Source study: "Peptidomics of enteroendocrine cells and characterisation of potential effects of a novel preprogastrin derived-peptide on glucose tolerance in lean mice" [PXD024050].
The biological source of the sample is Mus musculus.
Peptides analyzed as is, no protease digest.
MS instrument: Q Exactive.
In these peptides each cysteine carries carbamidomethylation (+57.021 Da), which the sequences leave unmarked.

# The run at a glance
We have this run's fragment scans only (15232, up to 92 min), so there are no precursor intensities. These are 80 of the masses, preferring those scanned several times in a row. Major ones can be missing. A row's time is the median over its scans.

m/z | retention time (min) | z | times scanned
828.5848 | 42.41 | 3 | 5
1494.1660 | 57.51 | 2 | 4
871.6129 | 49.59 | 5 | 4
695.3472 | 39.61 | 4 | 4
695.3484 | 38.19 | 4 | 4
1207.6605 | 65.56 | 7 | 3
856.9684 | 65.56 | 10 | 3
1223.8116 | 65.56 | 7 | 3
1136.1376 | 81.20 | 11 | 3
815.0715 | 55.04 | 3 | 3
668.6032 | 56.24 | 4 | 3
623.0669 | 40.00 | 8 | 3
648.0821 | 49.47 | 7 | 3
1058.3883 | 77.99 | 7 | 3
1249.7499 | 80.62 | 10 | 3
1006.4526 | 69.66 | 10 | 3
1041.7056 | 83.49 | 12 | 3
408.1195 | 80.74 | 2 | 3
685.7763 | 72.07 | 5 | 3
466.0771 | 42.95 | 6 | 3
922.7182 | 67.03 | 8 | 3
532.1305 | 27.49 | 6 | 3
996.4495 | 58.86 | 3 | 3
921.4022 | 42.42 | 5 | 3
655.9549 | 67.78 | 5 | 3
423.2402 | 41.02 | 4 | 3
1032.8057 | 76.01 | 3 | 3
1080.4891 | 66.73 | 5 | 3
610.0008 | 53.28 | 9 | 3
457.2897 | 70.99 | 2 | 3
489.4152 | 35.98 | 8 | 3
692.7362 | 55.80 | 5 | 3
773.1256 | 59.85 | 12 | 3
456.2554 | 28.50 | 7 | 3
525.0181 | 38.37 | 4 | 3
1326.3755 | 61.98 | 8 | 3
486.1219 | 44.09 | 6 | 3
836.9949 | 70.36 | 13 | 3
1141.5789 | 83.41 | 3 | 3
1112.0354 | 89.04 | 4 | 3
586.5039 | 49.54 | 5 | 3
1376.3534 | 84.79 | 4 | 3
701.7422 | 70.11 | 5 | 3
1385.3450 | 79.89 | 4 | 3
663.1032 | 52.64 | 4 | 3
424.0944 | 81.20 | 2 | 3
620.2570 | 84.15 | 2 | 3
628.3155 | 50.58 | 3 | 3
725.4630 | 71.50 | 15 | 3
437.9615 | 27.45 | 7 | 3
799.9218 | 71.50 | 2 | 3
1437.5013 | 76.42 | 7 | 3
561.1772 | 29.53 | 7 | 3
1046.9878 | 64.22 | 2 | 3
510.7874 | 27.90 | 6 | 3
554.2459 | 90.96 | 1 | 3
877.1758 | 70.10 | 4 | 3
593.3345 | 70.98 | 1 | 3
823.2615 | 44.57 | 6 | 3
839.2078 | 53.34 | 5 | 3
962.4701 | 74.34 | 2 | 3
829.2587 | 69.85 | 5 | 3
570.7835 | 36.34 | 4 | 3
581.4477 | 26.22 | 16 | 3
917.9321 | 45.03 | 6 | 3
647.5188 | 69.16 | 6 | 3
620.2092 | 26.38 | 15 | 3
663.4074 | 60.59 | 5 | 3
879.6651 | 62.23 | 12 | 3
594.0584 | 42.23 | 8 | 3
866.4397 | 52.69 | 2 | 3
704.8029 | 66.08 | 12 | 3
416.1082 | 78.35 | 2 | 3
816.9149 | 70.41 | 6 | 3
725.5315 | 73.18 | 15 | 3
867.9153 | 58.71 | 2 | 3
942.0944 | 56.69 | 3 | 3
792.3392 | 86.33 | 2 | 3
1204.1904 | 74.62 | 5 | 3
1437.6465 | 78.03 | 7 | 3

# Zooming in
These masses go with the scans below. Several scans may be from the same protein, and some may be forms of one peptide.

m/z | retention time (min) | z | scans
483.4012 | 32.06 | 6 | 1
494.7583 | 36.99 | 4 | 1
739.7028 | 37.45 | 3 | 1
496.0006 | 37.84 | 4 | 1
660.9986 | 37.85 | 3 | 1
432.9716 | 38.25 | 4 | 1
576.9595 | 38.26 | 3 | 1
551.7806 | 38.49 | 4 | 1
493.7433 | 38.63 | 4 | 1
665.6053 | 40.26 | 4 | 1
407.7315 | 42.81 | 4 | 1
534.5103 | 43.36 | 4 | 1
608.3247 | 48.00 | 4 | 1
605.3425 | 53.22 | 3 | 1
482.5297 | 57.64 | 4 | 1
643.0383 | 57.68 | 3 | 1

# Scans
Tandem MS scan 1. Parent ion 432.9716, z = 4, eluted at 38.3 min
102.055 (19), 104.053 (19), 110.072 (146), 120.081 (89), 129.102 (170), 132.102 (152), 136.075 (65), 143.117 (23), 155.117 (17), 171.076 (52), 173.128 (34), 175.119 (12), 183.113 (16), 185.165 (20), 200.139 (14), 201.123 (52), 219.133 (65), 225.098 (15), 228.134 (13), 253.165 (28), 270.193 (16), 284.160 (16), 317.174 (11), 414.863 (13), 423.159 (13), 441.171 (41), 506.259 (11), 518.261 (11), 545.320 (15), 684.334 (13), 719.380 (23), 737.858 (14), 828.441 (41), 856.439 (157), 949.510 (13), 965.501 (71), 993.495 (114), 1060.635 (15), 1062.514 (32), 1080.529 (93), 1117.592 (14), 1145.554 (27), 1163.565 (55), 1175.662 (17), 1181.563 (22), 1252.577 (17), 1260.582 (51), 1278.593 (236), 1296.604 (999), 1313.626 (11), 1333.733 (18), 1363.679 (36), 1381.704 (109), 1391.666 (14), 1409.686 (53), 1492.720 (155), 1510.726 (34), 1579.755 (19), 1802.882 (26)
Suggested sequence: LRFQSSHHSTDITSL, probability 99%
From: Endoplasmin (Hsp90b1, P08113)
Fragment ions: 110.072 is immonium H, 120.081 is immonium F, 132.102 is y(1), 201.123 is y(2)-18, 219.133 is y(2), 225.098 is SH internal, 253.165 is b(2)-17, 270.193 is b(2), 441.171 is HSTD internal, 545.320 is b(4), 719.380 is b(6), 828.441 is a(7), 856.439 is b(7), 965.501 is a(8), 993.495 is b(8), 1062.514 is b(9)-18, 1080.529 is b(9), 1163.565 is b(10)-18, 1181.563 is b(10), 1278.593 is b(11)-18, 1296.604 is b(11), 1391.666 is b(12)-18, 1409.686 is b(12), 1492.720 is b(13)-18, 1510.726 is b(13), 1579.755 is b(14)-18

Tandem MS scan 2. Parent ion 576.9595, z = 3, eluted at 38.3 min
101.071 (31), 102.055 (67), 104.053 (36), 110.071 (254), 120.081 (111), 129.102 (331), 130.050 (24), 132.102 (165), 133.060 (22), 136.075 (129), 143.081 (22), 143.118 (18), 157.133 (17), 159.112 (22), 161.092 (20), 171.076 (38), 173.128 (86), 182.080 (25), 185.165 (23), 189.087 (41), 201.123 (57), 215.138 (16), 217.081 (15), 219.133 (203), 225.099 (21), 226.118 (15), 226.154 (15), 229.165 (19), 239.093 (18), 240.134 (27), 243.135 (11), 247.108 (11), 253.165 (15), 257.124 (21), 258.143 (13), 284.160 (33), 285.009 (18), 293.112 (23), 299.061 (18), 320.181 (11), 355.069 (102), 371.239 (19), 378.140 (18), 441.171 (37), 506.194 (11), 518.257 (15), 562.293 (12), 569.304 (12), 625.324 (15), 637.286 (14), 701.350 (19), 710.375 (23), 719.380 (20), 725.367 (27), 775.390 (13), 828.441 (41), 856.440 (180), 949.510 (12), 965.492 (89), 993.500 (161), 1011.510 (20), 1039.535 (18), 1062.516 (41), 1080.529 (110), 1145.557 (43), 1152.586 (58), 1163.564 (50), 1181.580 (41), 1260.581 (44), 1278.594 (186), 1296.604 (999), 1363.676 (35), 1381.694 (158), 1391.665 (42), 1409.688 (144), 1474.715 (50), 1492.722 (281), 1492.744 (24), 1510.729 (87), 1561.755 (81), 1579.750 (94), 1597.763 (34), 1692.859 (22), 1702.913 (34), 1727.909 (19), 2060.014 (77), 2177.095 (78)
Same neutral mass as scan 1, in a different charge state and at about the same time. The peaks in common include that scan's b(8), b(9), b(10), b(11), b(12), b(13), y(1) and y(2).
Suggested sequence: LRFQSSHHSTDITSL, probability 99%
From: Endoplasmin (Hsp90b1, P08113)
Fragment ions: 101.071 is immonium Q, 110.071 is immonium H, 120.081 is immonium F, 132.102 is y(1), 161.092 is ST-28 internal, 171.076 is ST-18 internal, 189.087 is ST internal, 201.123 is y(2)-18, 215.138 is IT internal, 217.081 is TD internal, 219.133 is y(2), 225.099 is SH internal, 253.165 is b(2)-17, 320.181 is y(3), 441.171 is HSTD internal, 719.380 is b(6), 828.441 is a(7), 856.440 is b(7), 993.500 is b(8), 1062.516 is b(9)-18, 1080.529 is b(9), 1163.564 is b(10)-18, 1181.580 is b(10), 1278.594 is b(11)-18, 1296.604 is b(11), 1381.694 is a(12), 1391.665 is b(12)-18, 1409.688 is b(12), 1492.722 is b(13)-18, 1510.729 is b(13), 1579.750 is b(14)-18, 1597.763 is b(14)

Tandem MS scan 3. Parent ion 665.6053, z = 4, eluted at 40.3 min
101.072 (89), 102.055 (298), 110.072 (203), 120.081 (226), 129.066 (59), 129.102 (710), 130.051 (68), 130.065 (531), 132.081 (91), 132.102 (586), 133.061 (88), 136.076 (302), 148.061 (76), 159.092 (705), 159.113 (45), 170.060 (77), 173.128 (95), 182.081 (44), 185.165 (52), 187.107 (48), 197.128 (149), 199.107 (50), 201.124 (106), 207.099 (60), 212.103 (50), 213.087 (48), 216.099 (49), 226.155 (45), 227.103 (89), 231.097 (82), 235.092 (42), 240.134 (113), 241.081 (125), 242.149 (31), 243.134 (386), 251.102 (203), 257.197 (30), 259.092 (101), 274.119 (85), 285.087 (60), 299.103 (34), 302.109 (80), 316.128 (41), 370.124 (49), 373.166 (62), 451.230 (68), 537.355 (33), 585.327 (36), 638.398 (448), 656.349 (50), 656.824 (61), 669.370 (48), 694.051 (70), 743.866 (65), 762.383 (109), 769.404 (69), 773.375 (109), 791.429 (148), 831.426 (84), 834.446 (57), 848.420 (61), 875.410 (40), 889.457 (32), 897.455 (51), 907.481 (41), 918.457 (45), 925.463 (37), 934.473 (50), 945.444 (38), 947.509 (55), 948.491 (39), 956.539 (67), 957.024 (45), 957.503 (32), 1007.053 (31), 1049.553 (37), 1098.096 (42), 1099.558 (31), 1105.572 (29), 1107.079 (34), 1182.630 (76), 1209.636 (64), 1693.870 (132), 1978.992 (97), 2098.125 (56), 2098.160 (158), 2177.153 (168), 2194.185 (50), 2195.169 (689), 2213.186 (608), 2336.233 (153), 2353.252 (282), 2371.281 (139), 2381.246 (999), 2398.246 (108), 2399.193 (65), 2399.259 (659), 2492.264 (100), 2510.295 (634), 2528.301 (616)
Suggested sequence: EEEEKKPKTKKVEKTVWDWEL, probability 90%
From: Endoplasmin (Hsp90b1, P08113)
Fragment ions: 102.055 is a(1), 132.102 is y(1), 159.092 is immonium W, 173.128 is TV-28 internal, 201.124 is TV internal, 226.155 is KP internal, 231.097 is a(2), 241.081 is b(2)-18, 243.134 is y(2)-18, 257.197 is KK internal, 259.092 is b(2), 316.128 is WE internal, 370.124 is b(3)-18, 669.370 is b(11)-18(2+), 773.375 is b(6), 956.539 is b(16)(2+), 1098.096 is b(18)-18(2+), 1099.558 is b(9), 1107.079 is b(18)(2+), 1209.636 is b(10)-18, 2098.160 is b(17), 2195.169 is b(18)-18, 2213.186 is b(18), 2381.246 is b(19)-18, 2399.259 is b(19), 2510.295 is b(20)-18, 2528.301 is b(20)

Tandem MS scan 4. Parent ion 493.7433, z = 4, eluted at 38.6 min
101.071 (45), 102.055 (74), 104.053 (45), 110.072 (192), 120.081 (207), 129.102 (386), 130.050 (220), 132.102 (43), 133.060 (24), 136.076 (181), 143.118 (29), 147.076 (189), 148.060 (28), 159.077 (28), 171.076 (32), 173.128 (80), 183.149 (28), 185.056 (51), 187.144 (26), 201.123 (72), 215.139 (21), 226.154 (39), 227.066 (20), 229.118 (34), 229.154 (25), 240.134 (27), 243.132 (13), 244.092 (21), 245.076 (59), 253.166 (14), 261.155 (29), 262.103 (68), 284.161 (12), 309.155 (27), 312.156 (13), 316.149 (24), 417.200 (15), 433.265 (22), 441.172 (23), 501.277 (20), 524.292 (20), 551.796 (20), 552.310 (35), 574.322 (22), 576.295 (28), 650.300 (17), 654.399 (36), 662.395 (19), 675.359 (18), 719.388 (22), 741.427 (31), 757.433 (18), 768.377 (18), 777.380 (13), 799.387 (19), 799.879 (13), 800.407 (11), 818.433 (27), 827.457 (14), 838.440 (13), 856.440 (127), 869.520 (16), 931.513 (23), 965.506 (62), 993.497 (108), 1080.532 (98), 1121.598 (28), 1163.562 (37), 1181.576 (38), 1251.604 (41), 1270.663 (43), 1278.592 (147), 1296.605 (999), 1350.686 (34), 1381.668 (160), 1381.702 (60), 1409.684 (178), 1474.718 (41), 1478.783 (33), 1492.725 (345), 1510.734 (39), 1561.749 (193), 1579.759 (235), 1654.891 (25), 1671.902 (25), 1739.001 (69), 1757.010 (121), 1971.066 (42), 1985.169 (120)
Relative to scan 1, the neutral mass is about 243.09 Da heavier. The peaks in common include scan 1's b(6), b(7), b(8), b(9), b(10), b(11), b(12) and b(13).
Suggested sequence: LRFQSSHHSTDITSLDQ, probability 99%
From: Endoplasmin (Hsp90b1, P08113)
Fragment ions: 101.071 is immonium Q, 110.072 is immonium H, 120.081 is immonium F, 130.050 is y(1)-17, 147.076 is y(1), 173.128 is SL-28 internal, 187.144 is IT-28 internal, 201.123 is SL internal, 215.139 is IT internal, 229.118 is DI internal, 244.092 is y(2)-18, 245.076 is y(2)-17, 253.166 is b(2)-17, 262.103 is y(2), 316.149 is SLD internal, 417.200 is STDI internal, 441.172 is HSTD internal, 719.388 is b(6), 799.387 is b(14)(2+), 856.440 is b(7), 965.506 is a(8), 993.497 is b(8), 1080.532 is b(9), 1163.562 is b(10)-18, 1181.576 is b(10), 1278.592 is b(11)-18, 1296.605 is b(11), 1381.702 is a(12), 1409.684 is b(12), 1492.725 is b(13)-18, 1510.734 is b(13), 1579.759 is b(14)-18

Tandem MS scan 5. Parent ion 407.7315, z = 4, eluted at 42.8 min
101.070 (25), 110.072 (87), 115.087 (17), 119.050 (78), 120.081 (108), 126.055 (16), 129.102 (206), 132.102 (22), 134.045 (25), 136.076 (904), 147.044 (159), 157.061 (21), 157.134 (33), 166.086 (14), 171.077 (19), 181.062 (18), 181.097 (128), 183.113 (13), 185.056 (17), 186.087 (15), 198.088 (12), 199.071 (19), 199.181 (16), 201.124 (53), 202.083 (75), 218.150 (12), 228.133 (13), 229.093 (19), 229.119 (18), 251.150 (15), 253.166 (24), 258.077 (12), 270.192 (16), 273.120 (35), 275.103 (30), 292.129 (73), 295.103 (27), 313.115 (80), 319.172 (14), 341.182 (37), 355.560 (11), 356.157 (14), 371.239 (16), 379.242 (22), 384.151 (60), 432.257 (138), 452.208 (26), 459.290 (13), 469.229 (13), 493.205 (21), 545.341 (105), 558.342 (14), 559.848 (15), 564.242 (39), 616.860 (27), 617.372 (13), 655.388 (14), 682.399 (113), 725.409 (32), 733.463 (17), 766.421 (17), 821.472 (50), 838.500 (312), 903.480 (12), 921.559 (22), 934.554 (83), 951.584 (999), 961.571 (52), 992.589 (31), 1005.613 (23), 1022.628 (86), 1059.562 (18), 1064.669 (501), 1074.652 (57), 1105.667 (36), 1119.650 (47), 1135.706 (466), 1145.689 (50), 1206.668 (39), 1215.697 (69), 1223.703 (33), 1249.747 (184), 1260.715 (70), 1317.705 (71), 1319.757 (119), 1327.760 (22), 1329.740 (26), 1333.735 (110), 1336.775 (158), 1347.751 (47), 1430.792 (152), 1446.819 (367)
Suggested sequence: YQSNAILRHLGRSL, probability 99%
From: Glutathione S-transferase P 2 (Gstp2, P46425) (or a close relative)
Fragment ions: 101.070 is immonium Q, 110.072 is immonium H, 132.102 is y(1), 136.076 is immonium Y, 186.087 is NA internal, 201.124 is y(2)-18, 202.083 is SN internal, 251.150 is HL internal, 270.192 is LR internal, 273.120 is SNA internal, 275.103 is b(2)-17, 292.129 is b(2), 355.560 is y(9)(3+), 379.242 is y(10)(3+), 432.257 is y(4), 493.205 is b(4), 545.341 is y(5), 559.848 is y(10)-17(2+), 564.242 is b(5), 616.860 is y(11)-17(2+), 682.399 is y(6), 821.472 is y(7)-17, 838.500 is y(7), 934.554 is y(8)-17, 951.584 is y(8), 1064.669 is y(9), 1135.706 is y(10), 1249.747 is y(11), 1319.757 is y(12)-17, 1336.775 is y(12), 1446.819 is y(13)-18

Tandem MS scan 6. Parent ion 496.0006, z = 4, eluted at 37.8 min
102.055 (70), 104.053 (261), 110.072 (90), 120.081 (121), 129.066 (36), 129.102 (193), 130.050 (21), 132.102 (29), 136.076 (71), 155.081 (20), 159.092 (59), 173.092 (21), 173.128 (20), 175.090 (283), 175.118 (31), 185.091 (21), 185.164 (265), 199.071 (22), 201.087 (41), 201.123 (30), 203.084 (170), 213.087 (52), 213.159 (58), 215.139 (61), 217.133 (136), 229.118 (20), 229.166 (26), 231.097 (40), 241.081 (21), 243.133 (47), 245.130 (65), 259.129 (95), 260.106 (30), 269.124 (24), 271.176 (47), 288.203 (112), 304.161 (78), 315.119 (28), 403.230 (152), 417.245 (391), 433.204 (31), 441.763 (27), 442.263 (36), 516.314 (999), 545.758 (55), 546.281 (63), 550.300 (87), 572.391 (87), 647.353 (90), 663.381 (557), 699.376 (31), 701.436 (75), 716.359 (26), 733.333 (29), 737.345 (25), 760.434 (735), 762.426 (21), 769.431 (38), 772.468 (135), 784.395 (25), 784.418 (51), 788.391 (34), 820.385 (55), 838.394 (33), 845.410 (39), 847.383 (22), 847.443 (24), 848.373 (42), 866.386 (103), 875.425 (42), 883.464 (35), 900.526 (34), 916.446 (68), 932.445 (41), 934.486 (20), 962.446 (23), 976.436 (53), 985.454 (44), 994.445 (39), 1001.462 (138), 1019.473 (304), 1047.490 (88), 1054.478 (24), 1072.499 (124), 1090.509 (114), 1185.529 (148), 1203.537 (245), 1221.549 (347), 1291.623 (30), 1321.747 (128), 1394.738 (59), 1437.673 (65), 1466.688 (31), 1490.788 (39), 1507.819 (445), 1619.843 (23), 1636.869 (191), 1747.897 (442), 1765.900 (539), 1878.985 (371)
Suggested sequence: MAGSSRKEAESSPFVERL, probability 99%
From: Endoplasmin (Hsp90b1, P08113)
Fragment ions: 102.055 is immonium E, 104.053 is immonium M, 120.081 is immonium F, 129.066 is AG internal, 132.102 is y(1), 173.092 is EA-28 internal, 175.090 is a(2), 185.091 is SP internal, 201.087 is EA internal, 201.123 is VE-28 internal, 203.084 is b(2), 217.133 is PF-28 internal, 229.118 is VE internal, 245.130 is PF internal, 260.106 is b(3), 271.176 is y(2)-17, 288.203 is y(2), 417.245 is y(3), 516.314 is y(4), 663.381 is y(5), 733.333 is b(14)(2+), 760.434 is y(6), 838.394 is b(16)-18(2+), 916.446 is b(17)-18(2+), 1047.490 is b(10), 1203.537 is b(12)-18, 1221.549 is b(12)

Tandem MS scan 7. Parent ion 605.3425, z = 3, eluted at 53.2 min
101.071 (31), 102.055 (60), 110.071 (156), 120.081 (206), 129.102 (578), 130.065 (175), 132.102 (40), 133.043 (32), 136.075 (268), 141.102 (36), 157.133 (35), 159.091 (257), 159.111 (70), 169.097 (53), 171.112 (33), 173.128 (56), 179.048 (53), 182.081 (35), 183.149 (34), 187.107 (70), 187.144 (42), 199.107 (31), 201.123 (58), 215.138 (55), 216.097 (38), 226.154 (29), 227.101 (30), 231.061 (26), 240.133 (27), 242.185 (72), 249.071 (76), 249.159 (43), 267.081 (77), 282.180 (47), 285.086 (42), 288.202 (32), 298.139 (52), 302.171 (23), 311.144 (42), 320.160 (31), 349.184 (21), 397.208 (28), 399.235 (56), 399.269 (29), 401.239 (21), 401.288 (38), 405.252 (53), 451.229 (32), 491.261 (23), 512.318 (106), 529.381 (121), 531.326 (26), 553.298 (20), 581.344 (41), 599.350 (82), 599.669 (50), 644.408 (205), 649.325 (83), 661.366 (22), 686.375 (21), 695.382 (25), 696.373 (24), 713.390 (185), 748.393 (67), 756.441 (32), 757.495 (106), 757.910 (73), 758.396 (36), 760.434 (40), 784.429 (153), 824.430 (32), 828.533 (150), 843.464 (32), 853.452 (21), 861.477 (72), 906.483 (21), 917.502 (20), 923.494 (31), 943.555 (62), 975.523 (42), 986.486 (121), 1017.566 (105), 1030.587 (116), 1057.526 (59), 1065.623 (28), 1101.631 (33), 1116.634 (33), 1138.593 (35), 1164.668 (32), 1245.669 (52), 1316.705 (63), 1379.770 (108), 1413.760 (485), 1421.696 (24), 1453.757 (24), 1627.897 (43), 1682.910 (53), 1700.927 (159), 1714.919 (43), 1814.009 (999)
Suggested sequence: RELISNASDALDKIRL, probability 99%
From: Endoplasmin (Hsp90b1, P08113)
Fragment ions: 102.055 is immonium E, 132.102 is y(1), 288.202 is y(2), 399.235 is b(3), 401.288 is y(3), 512.318 is b(4), 529.381 is y(4), 581.344 is b(5)-18, 599.350 is b(5), 599.669 is p-17(3+), 644.408 is y(5), 695.382 is b(6)-18, 696.373 is b(6)-17, 713.390 is b(6), 757.495 is y(6), 784.429 is b(7), 828.533 is y(7), 853.452 is b(8)-18, 943.555 is y(8), 986.486 is b(9), 1030.587 is y(9), 1057.526 is b(10), 1101.631 is y(10), 1682.910 is b(15), 1814.009 is p

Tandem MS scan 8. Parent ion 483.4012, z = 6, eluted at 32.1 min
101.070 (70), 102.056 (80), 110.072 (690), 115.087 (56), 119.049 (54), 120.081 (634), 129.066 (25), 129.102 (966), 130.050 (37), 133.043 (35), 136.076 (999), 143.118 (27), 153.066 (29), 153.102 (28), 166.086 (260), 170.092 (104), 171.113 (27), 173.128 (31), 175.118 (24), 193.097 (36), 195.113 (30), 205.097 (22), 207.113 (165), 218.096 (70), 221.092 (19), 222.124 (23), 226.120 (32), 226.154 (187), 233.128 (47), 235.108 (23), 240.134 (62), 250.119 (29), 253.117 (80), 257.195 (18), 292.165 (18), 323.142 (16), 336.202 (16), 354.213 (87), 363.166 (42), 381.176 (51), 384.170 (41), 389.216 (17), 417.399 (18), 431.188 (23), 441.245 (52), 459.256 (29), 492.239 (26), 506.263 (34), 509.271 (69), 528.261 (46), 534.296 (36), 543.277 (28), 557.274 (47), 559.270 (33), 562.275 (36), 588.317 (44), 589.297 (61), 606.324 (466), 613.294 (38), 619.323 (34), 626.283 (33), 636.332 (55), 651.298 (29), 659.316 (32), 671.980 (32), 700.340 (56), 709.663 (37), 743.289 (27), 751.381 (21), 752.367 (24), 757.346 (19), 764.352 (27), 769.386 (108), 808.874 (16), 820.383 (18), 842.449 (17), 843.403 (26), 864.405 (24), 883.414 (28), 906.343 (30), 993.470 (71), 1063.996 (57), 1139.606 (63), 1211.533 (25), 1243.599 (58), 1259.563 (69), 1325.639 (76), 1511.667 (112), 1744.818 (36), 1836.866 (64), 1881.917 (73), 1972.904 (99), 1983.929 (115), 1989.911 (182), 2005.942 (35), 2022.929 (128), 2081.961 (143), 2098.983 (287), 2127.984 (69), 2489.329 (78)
Suggested sequence: NMKNYKGYEKKPYCNAHYPKQSF, probability 99%
From: LIM and SH3 domain protein 1 (Lasp1, Q61792)
Fragment ions: 101.070 is immonium Q, 102.056 is immonium E, 110.072 is immonium H, 120.081 is immonium F, 133.043 is immonium C(cam), 136.076 is immonium Y, 166.086 is y(1), 193.097 is GY-28 internal, 218.096 is a(2), 221.092 is GY internal, 226.154 is KP internal, 235.108 is y(2)-18, 253.117 is y(2), 257.195 is KK internal, 292.165 is YK internal, 354.213 is PKQ internal, 363.166 is y(3)-18, 381.176 is y(3), 389.216 is KPY internal, 441.245 is PKQS internal, 492.239 is y(4)-17, 509.271 is y(4), 588.317 is y(5)-18, 589.297 is y(5)-17, 606.324 is y(5), 626.283 is y(10)(2+), 651.298 is b(5), 709.663 is b(17)(3+), 743.289 is PYCNAH internal, 751.381 is y(6)-18, 752.367 is y(6)-17, 769.386 is y(6), 820.383 is y(13)(2+), 1063.996 is b(17)(2+), 1325.639 is y(21)(2+), 1511.667 is y(12), 1972.904 is b(16)-17, 1989.911 is b(16), 2098.983 is y(17)-18

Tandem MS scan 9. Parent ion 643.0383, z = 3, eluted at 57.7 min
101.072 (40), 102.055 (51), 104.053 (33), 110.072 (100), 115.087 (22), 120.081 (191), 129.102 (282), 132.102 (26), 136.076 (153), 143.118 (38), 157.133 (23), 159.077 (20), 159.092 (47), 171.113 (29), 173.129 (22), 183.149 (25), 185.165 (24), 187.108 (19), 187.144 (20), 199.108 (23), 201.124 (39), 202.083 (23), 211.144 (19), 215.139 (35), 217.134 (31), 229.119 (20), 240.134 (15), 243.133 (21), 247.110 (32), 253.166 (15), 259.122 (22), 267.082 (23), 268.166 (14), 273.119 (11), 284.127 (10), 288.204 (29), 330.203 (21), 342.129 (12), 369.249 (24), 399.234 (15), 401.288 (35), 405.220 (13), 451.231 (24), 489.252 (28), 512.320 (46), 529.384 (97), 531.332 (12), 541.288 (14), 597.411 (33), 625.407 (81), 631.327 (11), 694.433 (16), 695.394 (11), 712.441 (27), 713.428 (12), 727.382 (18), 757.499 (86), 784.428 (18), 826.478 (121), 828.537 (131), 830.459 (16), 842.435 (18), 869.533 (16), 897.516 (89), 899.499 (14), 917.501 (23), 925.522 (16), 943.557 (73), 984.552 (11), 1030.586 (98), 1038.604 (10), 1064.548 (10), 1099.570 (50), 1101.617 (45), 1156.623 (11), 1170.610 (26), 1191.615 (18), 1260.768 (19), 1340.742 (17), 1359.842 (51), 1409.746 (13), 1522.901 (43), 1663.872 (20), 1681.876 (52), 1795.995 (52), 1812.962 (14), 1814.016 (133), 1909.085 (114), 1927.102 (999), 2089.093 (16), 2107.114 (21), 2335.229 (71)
Compared with scan 7, the neutral mass is about 113.09 Da heavier. Recurring here: scan 7's y(2), y(3), y(4), y(6), y(7), y(8), y(9) and y(10). Moved by the same mass: scan 7's b(3) to 512.320 (b(4) here), b(4) to 625.407 (b(5) here), b(5) to 712.441 (b(6) here), b(6) to 826.478 (b(7) here), b(7) to 897.516 (b(8) here).
Suggested sequence: LRELISNASDALDKIRL, probability 99%
From: Endoplasmin (Hsp90b1, P08113)
Fragment ions: 102.055 is immonium E, 132.102 is y(1), 253.166 is b(2)-17, 273.119 is SNA internal, 288.204 is y(2), 399.234 is b(3), 401.288 is y(3), 512.320 is b(4), 529.384 is y(4), 541.288 is b(10)-18(2+), 597.411 is a(5), 625.407 is b(5), 694.433 is b(6)-18, 712.441 is b(6), 757.499 is y(6), 826.478 is b(7), 828.537 is y(7), 897.516 is b(8), 943.557 is y(8), 984.552 is b(9), 1030.586 is y(9), 1099.570 is b(10), 1101.617 is y(10), 1170.610 is b(11), 1795.995 is b(16), 1814.016 is y(16), 1927.102 is p

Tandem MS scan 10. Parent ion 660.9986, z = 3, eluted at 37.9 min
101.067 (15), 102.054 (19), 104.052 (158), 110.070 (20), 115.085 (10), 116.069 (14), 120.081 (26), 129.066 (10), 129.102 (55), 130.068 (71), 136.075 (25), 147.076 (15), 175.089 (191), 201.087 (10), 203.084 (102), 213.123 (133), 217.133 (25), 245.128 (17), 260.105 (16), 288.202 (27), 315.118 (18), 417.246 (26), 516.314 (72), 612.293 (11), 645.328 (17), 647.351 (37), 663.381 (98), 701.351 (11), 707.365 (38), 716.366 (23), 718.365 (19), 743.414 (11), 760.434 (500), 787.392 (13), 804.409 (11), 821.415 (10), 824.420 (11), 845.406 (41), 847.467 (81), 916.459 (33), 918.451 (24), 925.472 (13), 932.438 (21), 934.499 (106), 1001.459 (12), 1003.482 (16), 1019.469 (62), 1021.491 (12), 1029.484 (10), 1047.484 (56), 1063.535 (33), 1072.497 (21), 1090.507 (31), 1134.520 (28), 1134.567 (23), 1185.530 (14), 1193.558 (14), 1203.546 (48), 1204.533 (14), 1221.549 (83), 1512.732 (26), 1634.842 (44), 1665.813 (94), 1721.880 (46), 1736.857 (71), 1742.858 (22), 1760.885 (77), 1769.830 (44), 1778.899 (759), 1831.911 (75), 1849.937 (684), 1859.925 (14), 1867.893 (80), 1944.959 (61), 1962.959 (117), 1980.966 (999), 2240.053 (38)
Same neutral mass as scan 6, at another charge and at about the same time. Recurring here: that scan's b(3), b(10), b(12), y(2), y(3), y(4), y(5) and y(6).
Suggested sequence: MAGSSRKEAESSPFVERL, probability 99%
From: Endoplasmin (Hsp90b1, P08113)
Fragment ions: 102.054 is immonium E, 104.052 is immonium M, 120.081 is immonium F, 129.066 is AG internal, 175.089 is a(2), 201.087 is EA internal, 203.084 is b(2), 217.133 is PF-28 internal, 245.128 is PF internal, 260.105 is b(3), 288.202 is y(2), 417.246 is y(3), 516.314 is y(4), 663.381 is y(5), 718.365 is b(7), 743.414 is y(6)-17, 760.434 is y(6), 847.467 is y(7), 918.451 is b(9), 925.472 is y(17)(2+), 934.499 is y(8), 1029.484 is b(10)-18, 1047.484 is b(10), 1063.535 is y(9), 1134.520 is b(11), 1134.567 is y(10), 1193.558 is a(12), 1203.546 is b(12)-18, 1204.533 is b(12)-17, 1221.549 is b(12), 1634.842 is y(14), 1721.880 is y(15), 1760.885 is y(16)-18, 1778.899 is y(16), 1849.937 is y(17), 1980.966 is p

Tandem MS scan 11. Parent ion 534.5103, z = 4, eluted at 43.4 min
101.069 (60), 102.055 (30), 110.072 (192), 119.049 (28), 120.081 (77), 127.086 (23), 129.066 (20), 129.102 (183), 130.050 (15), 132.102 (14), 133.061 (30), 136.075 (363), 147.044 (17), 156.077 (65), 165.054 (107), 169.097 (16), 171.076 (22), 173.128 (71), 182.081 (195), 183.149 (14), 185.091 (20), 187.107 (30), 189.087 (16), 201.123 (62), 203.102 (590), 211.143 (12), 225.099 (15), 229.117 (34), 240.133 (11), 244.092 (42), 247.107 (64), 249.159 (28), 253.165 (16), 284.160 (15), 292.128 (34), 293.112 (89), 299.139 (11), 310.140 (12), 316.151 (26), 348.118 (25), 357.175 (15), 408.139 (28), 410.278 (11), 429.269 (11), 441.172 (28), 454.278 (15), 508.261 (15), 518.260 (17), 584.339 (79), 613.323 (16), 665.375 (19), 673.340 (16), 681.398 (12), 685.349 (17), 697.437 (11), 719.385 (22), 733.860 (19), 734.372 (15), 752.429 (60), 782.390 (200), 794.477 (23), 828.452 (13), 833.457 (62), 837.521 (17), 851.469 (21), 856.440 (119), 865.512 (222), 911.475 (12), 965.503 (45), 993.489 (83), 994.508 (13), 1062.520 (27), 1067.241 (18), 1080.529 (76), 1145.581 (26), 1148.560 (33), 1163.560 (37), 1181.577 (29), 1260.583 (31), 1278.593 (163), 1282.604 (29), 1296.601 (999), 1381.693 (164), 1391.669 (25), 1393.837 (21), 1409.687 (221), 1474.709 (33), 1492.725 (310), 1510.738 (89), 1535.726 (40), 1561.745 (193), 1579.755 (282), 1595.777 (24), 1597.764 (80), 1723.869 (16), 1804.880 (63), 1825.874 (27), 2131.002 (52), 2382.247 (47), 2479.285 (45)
Against scan 4, the neutral mass is about 163.07 Da heavier. Recurring here: that scan's b(6), b(7), b(8), b(9), b(10), b(11), b(12) and b(13). Moved by the same mass: scan 4's y(1) to 310.140 (y(2) here).
Suggested sequence: LRFQSSHHSTDITSLDQY, probability 99%
From: Endoplasmin (Hsp90b1, P08113)
Fragment ions: 101.069 is immonium Q, 110.072 is immonium H, 120.081 is immonium F, 127.086 is b(2)-17(2+), 136.075 is immonium Y, 171.076 is ST-18 internal, 173.128 is SL-28 internal, 182.081 is y(1), 189.087 is ST internal, 201.123 is SL internal, 225.099 is SH internal, 229.117 is DI internal, 244.092 is DQ internal, 253.165 is b(2)-17, 292.128 is y(2)-18, 293.112 is y(2)-17, 310.140 is y(2), 316.151 is SLD internal, 357.175 is LDQ internal, 408.139 is y(3)-17, 441.172 is HSTD internal, 719.385 is b(6), 856.440 is b(7), 965.503 is a(8), 993.489 is b(8), 1062.520 is b(9)-18, 1080.529 is b(9), 1163.560 is b(10)-18, 1181.577 is b(10), 1278.593 is b(11)-18, 1296.601 is b(11), 1381.693 is a(12), 1391.669 is b(12)-18, 1409.687 is b(12), 1492.725 is b(13)-18, 1510.738 is b(13), 1579.755 is b(14)-18, 1597.764 is b(14), 1825.874 is b(16)

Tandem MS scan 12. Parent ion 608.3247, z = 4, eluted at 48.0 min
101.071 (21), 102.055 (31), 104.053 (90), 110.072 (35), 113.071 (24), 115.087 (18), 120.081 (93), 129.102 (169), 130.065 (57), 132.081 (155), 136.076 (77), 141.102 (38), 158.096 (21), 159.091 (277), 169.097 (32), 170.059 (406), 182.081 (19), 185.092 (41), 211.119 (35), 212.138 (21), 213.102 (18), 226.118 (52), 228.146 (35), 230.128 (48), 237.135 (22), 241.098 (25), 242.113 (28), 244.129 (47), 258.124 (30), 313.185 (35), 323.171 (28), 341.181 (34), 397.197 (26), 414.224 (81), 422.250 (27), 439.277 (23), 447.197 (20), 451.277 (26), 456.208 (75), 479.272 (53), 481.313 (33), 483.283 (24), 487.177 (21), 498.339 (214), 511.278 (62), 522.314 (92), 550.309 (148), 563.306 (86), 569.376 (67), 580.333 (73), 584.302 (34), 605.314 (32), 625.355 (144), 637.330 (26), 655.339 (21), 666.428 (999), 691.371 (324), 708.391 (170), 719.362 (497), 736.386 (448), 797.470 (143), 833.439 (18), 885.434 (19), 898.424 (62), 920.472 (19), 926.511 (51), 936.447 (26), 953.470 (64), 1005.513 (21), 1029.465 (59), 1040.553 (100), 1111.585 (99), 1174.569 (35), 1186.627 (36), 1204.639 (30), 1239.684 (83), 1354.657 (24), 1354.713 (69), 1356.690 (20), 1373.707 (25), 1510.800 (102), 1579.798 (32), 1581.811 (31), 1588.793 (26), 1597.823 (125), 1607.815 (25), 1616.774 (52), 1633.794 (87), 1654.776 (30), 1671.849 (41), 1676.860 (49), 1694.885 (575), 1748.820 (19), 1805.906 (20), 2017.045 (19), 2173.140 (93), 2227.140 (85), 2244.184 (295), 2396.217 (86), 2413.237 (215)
Suggested sequence: WARPPQPSGVDKANEMPAPRIL, probability 99%
From: Sulfotransferase 1C2 (Sult1c2, Q9D939)
Fragment ions: 101.071 is immonium Q, 102.055 is immonium E, 104.053 is immonium M, 141.102 is PA-28 internal, 159.091 is immonium W, 169.097 is PA internal, 185.092 is PS internal, 226.118 is PQ internal, 228.146 is AR internal, 230.128 is a(2), 242.113 is PSG internal, 244.129 is DK internal, 258.124 is b(2), 323.171 is PPQ internal, 341.181 is PSGV internal, 397.197 is b(3)-17, 414.224 is b(3), 422.250 is ARPP internal, 456.208 is PSGVD internal, 479.272 is RPPQ internal, 481.313 is y(4)-17, 483.283 is a(4), 498.339 is y(4), 511.278 is b(4), 569.376 is y(5), 584.302 is PSGVDK internal, 666.428 is y(6), 708.391 is a(6), 719.362 is b(6)-17, 736.386 is b(6), 797.470 is y(7), 833.439 is b(7), 920.472 is b(8), 926.511 is y(8), 1040.553 is y(9), 1111.585 is y(10), 1174.569 is b(11)-17, 1239.684 is y(11), 1354.713 is y(12), 1510.800 is y(14), 1597.823 is y(15), 1616.774 is b(15)-17, 1633.794 is b(15), 1676.860 is y(16)-18, 1694.885 is y(16), 1805.906 is y(17)-17, 2017.045 is y(19), 2173.140 is y(20), 2227.140 is y(21)-17, 2244.184 is y(21)

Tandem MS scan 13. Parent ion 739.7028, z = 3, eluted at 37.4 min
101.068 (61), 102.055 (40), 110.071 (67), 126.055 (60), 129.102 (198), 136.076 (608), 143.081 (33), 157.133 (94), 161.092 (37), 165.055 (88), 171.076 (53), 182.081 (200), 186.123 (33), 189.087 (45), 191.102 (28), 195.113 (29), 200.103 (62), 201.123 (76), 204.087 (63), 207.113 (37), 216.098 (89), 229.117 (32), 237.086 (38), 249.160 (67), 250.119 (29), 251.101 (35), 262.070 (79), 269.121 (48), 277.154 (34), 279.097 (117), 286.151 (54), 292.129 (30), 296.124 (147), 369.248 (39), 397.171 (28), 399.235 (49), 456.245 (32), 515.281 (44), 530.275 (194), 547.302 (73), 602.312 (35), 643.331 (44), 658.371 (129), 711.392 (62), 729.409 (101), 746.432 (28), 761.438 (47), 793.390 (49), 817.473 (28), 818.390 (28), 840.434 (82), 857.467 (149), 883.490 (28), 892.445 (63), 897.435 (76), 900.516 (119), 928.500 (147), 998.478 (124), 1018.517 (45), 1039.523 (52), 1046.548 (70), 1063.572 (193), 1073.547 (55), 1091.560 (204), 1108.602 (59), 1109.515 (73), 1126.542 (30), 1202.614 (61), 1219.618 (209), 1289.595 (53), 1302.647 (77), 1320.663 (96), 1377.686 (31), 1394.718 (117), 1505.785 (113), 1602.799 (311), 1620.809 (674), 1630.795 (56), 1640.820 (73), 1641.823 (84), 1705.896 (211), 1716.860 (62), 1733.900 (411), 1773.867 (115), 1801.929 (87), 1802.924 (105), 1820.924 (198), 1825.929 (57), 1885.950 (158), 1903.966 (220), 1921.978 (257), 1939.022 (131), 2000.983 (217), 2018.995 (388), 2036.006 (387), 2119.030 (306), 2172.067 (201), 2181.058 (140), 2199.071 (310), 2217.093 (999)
Suggested sequence: ERIMKAQAYQTGKDISTNY, probability 99%
From: Endoplasmin (Hsp90b1, P08113)
Fragment ions: 102.055 is a(1), 136.076 is immonium Y, 161.092 is ST-28 internal, 171.076 is ST-18 internal, 182.081 is y(1), 186.123 is GK internal, 189.087 is ST internal, 200.103 is AQ internal, 201.123 is IS internal, 216.098 is TN internal, 229.117 is DI internal, 269.121 is b(2)-17, 279.097 is y(2)-17, 286.151 is b(2), 292.129 is YQ internal, 296.124 is y(2), 397.171 is y(3), 399.235 is b(3), 456.245 is b(8)-17(2+), 530.275 is b(4), 658.371 is b(5), 711.392 is b(6)-18, 729.409 is b(6), 840.434 is b(7)-17, 857.467 is b(7), 897.435 is y(8), 928.500 is b(8), 998.478 is y(9), 1018.517 is b(18)(2+), 1063.572 is a(9), 1073.547 is b(9)-18, 1091.560 is b(9), 1109.515 is y(10)-17, 1126.542 is y(10), 1202.614 is b(10)-17, 1219.618 is b(10), 1289.595 is y(11), 1302.647 is b(11)-18, 1320.663 is b(11), 1377.686 is b(12), 1505.785 is b(13), 1602.799 is b(14)-18, 1620.809 is b(14), 1705.896 is a(15), 1716.860 is b(15)-17, 1733.900 is b(15), 1802.924 is b(16)-18, 1820.924 is b(16), 1903.966 is b(17)-18, 1921.978 is b(17), 2018.995 is b(18)-17, 2036.006 is b(18), 2217.093 is p

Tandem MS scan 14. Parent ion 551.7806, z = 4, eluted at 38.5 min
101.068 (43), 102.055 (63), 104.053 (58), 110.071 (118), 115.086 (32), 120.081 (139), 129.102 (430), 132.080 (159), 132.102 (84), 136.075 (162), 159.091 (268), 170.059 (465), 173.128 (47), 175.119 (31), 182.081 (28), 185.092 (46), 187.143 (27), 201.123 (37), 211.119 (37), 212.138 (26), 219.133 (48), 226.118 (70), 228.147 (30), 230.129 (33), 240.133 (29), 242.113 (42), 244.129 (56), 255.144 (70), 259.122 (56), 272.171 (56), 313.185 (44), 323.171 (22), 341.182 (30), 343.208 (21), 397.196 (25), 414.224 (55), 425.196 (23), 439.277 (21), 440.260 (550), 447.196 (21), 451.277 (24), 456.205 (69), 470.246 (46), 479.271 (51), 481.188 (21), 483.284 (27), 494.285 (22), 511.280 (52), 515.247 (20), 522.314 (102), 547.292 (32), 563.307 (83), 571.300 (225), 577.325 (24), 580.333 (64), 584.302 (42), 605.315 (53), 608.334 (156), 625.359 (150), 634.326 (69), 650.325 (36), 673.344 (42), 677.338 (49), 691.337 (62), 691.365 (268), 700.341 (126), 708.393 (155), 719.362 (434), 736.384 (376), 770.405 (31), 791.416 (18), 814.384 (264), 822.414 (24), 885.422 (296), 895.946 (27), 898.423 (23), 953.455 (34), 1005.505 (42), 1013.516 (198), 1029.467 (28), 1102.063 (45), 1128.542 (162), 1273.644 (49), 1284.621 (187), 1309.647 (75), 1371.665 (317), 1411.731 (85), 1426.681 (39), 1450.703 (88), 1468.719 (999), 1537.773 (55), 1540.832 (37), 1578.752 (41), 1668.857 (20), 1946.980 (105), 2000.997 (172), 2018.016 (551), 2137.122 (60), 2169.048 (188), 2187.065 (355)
Compared with scan 12, the neutral mass is about 226.18 Da lighter. Shared peaks include that scan's b(3), b(4) and b(6). Moved by the same mass: scan 12's y(5) to 343.208 (y(3) here), y(6) to 440.260 (y(4) here), y(7) to 571.300 (y(5) here), y(8) to 700.341 (y(6) here), y(9) to 814.384 (y(7) here).
Suggested sequence: WARPPQPSGVDKANEMPAPR, probability 99%
From: Sulfotransferase 1C2 (Sult1c2, Q9D939)
Fragment ions: 102.055 is immonium E, 104.053 is immonium M, 159.091 is immonium W, 175.119 is y(1), 185.092 is PS internal, 226.118 is PQ internal, 228.147 is AR internal, 230.129 is a(2), 242.113 is PSG internal, 244.129 is DK internal, 255.144 is y(2)-17, 272.171 is y(2), 323.171 is PPQ internal, 341.182 is PSGV internal, 343.208 is y(3), 397.196 is b(3)-17, 414.224 is b(3), 440.260 is y(4), 456.205 is PSGVD internal, 479.271 is RPPQ internal, 483.284 is a(4), 511.280 is b(4), 571.300 is y(5), 580.333 is a(5), 584.302 is PSGVDK internal, 608.334 is b(5), 673.344 is y(19)(3+), 677.338 is b(19)(3+), 700.341 is y(6), 708.393 is a(6), 719.362 is b(6)-17, 736.384 is b(6), 814.384 is y(7), 885.422 is y(8), 895.946 is y(17)(2+), 1013.516 is y(9), 1128.542 is y(10), 1284.621 is y(12), 1371.665 is y(13), 1450.703 is y(14)-18, 1468.719 is y(14), 1578.752 is y(15)-18, 1946.980 is y(18), 2000.997 is y(19)-17, 2018.016 is y(19)

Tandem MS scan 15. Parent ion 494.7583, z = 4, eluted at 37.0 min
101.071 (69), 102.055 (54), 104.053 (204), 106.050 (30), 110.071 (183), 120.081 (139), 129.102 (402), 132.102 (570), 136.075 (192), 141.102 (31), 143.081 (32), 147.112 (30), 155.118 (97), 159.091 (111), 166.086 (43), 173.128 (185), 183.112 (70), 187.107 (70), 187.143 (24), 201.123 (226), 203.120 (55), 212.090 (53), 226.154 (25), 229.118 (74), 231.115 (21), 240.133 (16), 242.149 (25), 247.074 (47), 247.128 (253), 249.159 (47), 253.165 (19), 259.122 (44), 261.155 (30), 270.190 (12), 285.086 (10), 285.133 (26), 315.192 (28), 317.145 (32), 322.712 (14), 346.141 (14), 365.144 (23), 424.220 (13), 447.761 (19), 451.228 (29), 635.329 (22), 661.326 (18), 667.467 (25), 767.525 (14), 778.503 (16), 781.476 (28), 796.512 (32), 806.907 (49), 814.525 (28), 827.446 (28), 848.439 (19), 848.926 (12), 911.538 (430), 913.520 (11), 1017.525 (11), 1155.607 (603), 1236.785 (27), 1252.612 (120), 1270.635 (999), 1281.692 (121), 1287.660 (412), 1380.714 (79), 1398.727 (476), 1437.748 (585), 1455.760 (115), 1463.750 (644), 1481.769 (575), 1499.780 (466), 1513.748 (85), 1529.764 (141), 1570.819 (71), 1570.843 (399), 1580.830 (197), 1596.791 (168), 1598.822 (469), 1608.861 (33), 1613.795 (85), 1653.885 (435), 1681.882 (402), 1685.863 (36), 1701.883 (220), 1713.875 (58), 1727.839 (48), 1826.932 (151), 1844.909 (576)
Suggested sequence: LRRIKEDEDDKTVMDL, probability 99%
From: Endoplasmin (Hsp90b1, P08113)
Fragment ions: 102.055 is immonium E, 104.053 is immonium M, 132.102 is y(1), 173.128 is TV-28 internal, 183.112 is TV-18 internal, 201.123 is TV internal, 203.120 is VM-28 internal, 229.118 is y(2)-18, 231.115 is VM internal, 247.074 is MD internal, 247.128 is y(2), 253.165 is b(2)-17, 270.190 is b(2), 346.141 is VMD internal, 424.220 is b(10)(3+), 447.761 is b(7)-17(2+), 667.467 is b(5), 778.503 is b(6)-18, 796.512 is b(6), 911.538 is b(7), 1155.607 is b(9), 1252.612 is b(10)-18, 1270.635 is b(10), 1380.714 is b(11)-18, 1398.727 is b(11), 1481.769 is b(12)-18, 1499.780 is b(12), 1580.830 is b(13)-18, 1844.909 is b(15)

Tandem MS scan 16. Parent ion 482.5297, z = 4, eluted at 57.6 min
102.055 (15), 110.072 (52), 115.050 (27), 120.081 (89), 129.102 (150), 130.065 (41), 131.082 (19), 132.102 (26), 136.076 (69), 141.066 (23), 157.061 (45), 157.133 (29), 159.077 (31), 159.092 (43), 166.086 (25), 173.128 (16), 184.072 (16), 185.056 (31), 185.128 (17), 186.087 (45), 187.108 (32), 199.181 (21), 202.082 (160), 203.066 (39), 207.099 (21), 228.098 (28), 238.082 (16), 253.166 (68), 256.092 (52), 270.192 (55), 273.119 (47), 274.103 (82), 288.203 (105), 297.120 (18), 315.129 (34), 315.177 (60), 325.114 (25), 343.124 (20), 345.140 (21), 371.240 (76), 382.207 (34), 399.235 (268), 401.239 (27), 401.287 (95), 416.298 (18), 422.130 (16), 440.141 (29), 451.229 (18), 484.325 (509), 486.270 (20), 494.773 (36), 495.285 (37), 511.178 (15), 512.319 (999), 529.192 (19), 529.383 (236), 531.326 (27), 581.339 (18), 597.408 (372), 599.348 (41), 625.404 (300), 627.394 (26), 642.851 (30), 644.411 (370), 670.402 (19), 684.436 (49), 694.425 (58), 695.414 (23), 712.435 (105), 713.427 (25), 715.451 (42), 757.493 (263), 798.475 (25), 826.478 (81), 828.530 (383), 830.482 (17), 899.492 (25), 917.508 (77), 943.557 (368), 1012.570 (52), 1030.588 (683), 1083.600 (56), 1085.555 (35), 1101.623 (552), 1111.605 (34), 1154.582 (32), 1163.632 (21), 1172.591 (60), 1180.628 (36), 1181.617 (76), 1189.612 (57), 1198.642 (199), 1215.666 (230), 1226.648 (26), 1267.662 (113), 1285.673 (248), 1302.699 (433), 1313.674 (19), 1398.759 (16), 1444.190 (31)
Same neutral mass as scan 9, at another charge and at about the same time. The peaks in common include scan 9's y(2), y(3), y(4), y(6), y(7), y(8), y(9) and y(10).
Suggested sequence: LRELISNASDALDKIRL, probability 99%
From: Endoplasmin (Hsp90b1, P08113)
Fragment ions: 102.055 is immonium E, 131.082 is AS-28 internal, 132.102 is y(1), 141.066 is AS-18 internal, 157.133 is AL-28 internal, 159.077 is AS internal, 184.072 is SN-18 internal, 185.056 is SD-18 internal, 185.128 is AL internal, 186.087 is NA internal, 202.082 is SN internal, 203.066 is SD internal, 256.092 is ASD-18 internal, 270.192 is b(2), 273.119 is SNA internal, 274.103 is ASD internal, 288.203 is y(2), 345.140 is ASDA internal, 371.240 is a(3), 382.207 is b(3)-17, 399.235 is b(3), 401.287 is y(3), 484.325 is a(4), 512.319 is b(4), 529.383 is y(4), 597.408 is a(5), 625.404 is b(5), 642.851 is y(12)-18(2+), 644.411 is y(5), 684.436 is a(6), 694.425 is b(6)-18, 695.414 is b(6)-17, 712.435 is b(6), 757.493 is y(6), 826.478 is b(7), 828.530 is y(7), 943.557 is y(8), 1012.570 is y(9)-18, 1030.588 is y(9), 1101.623 is y(10), 1198.642 is y(11)-17, 1215.666 is y(11), 1285.673 is y(12)-17, 1302.699 is y(12), 1398.759 is y(13)-17

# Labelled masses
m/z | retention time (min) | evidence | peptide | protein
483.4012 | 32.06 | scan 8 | NMKNYKGYEKKPYCNAHYPKQSF | Lasp1
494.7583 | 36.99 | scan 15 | LRRIKEDEDDKTVMDL | Hsp90b1
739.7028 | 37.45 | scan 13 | ERIMKAQAYQTGKDISTNY | Hsp90b1
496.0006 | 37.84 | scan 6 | MAGSSRKEAESSPFVERL | Hsp90b1
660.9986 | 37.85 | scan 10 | MAGSSRKEAESSPFVERL | Hsp90b1
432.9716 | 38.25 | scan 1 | LRFQSSHHSTDITSL | Hsp90b1
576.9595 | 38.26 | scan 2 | LRFQSSHHSTDITSL | Hsp90b1
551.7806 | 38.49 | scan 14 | WARPPQPSGVDKANEMPAPR | Sult1c2
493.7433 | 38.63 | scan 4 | LRFQSSHHSTDITSLDQ | Hsp90b1
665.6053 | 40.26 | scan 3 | EEEEKKPKTKKVEKTVWDWEL | Hsp90b1
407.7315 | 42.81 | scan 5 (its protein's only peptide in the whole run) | YQSNAILRHLGRSL | Gstp2 (or a close relative) (rests on one peptide)
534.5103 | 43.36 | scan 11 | LRFQSSHHSTDITSLDQY | Hsp90b1
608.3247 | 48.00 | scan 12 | WARPPQPSGVDKANEMPAPRIL | Sult1c2
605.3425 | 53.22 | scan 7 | RELISNASDALDKIRL | Hsp90b1
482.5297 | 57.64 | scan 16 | LRELISNASDALDKIRL | Hsp90b1
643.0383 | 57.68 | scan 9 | LRELISNASDALDKIRL | Hsp90b1

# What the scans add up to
- Scans 1, 2, 3, 4, 6, 7, 9, 10, 11, 13, 15 and 16: 9 peptides of Endoplasmin (Hsp90b1, P08113). These scans cover residues 101-117, 315-335, 510-527, 541-558, 659-677 and 698-713 of its 802 residues.
- Scans 12 and 14: 2 peptides of Sulfotransferase 1C2 (Sult1c2, Q9D939). These scans cover residues 85-106 of its 296 residues.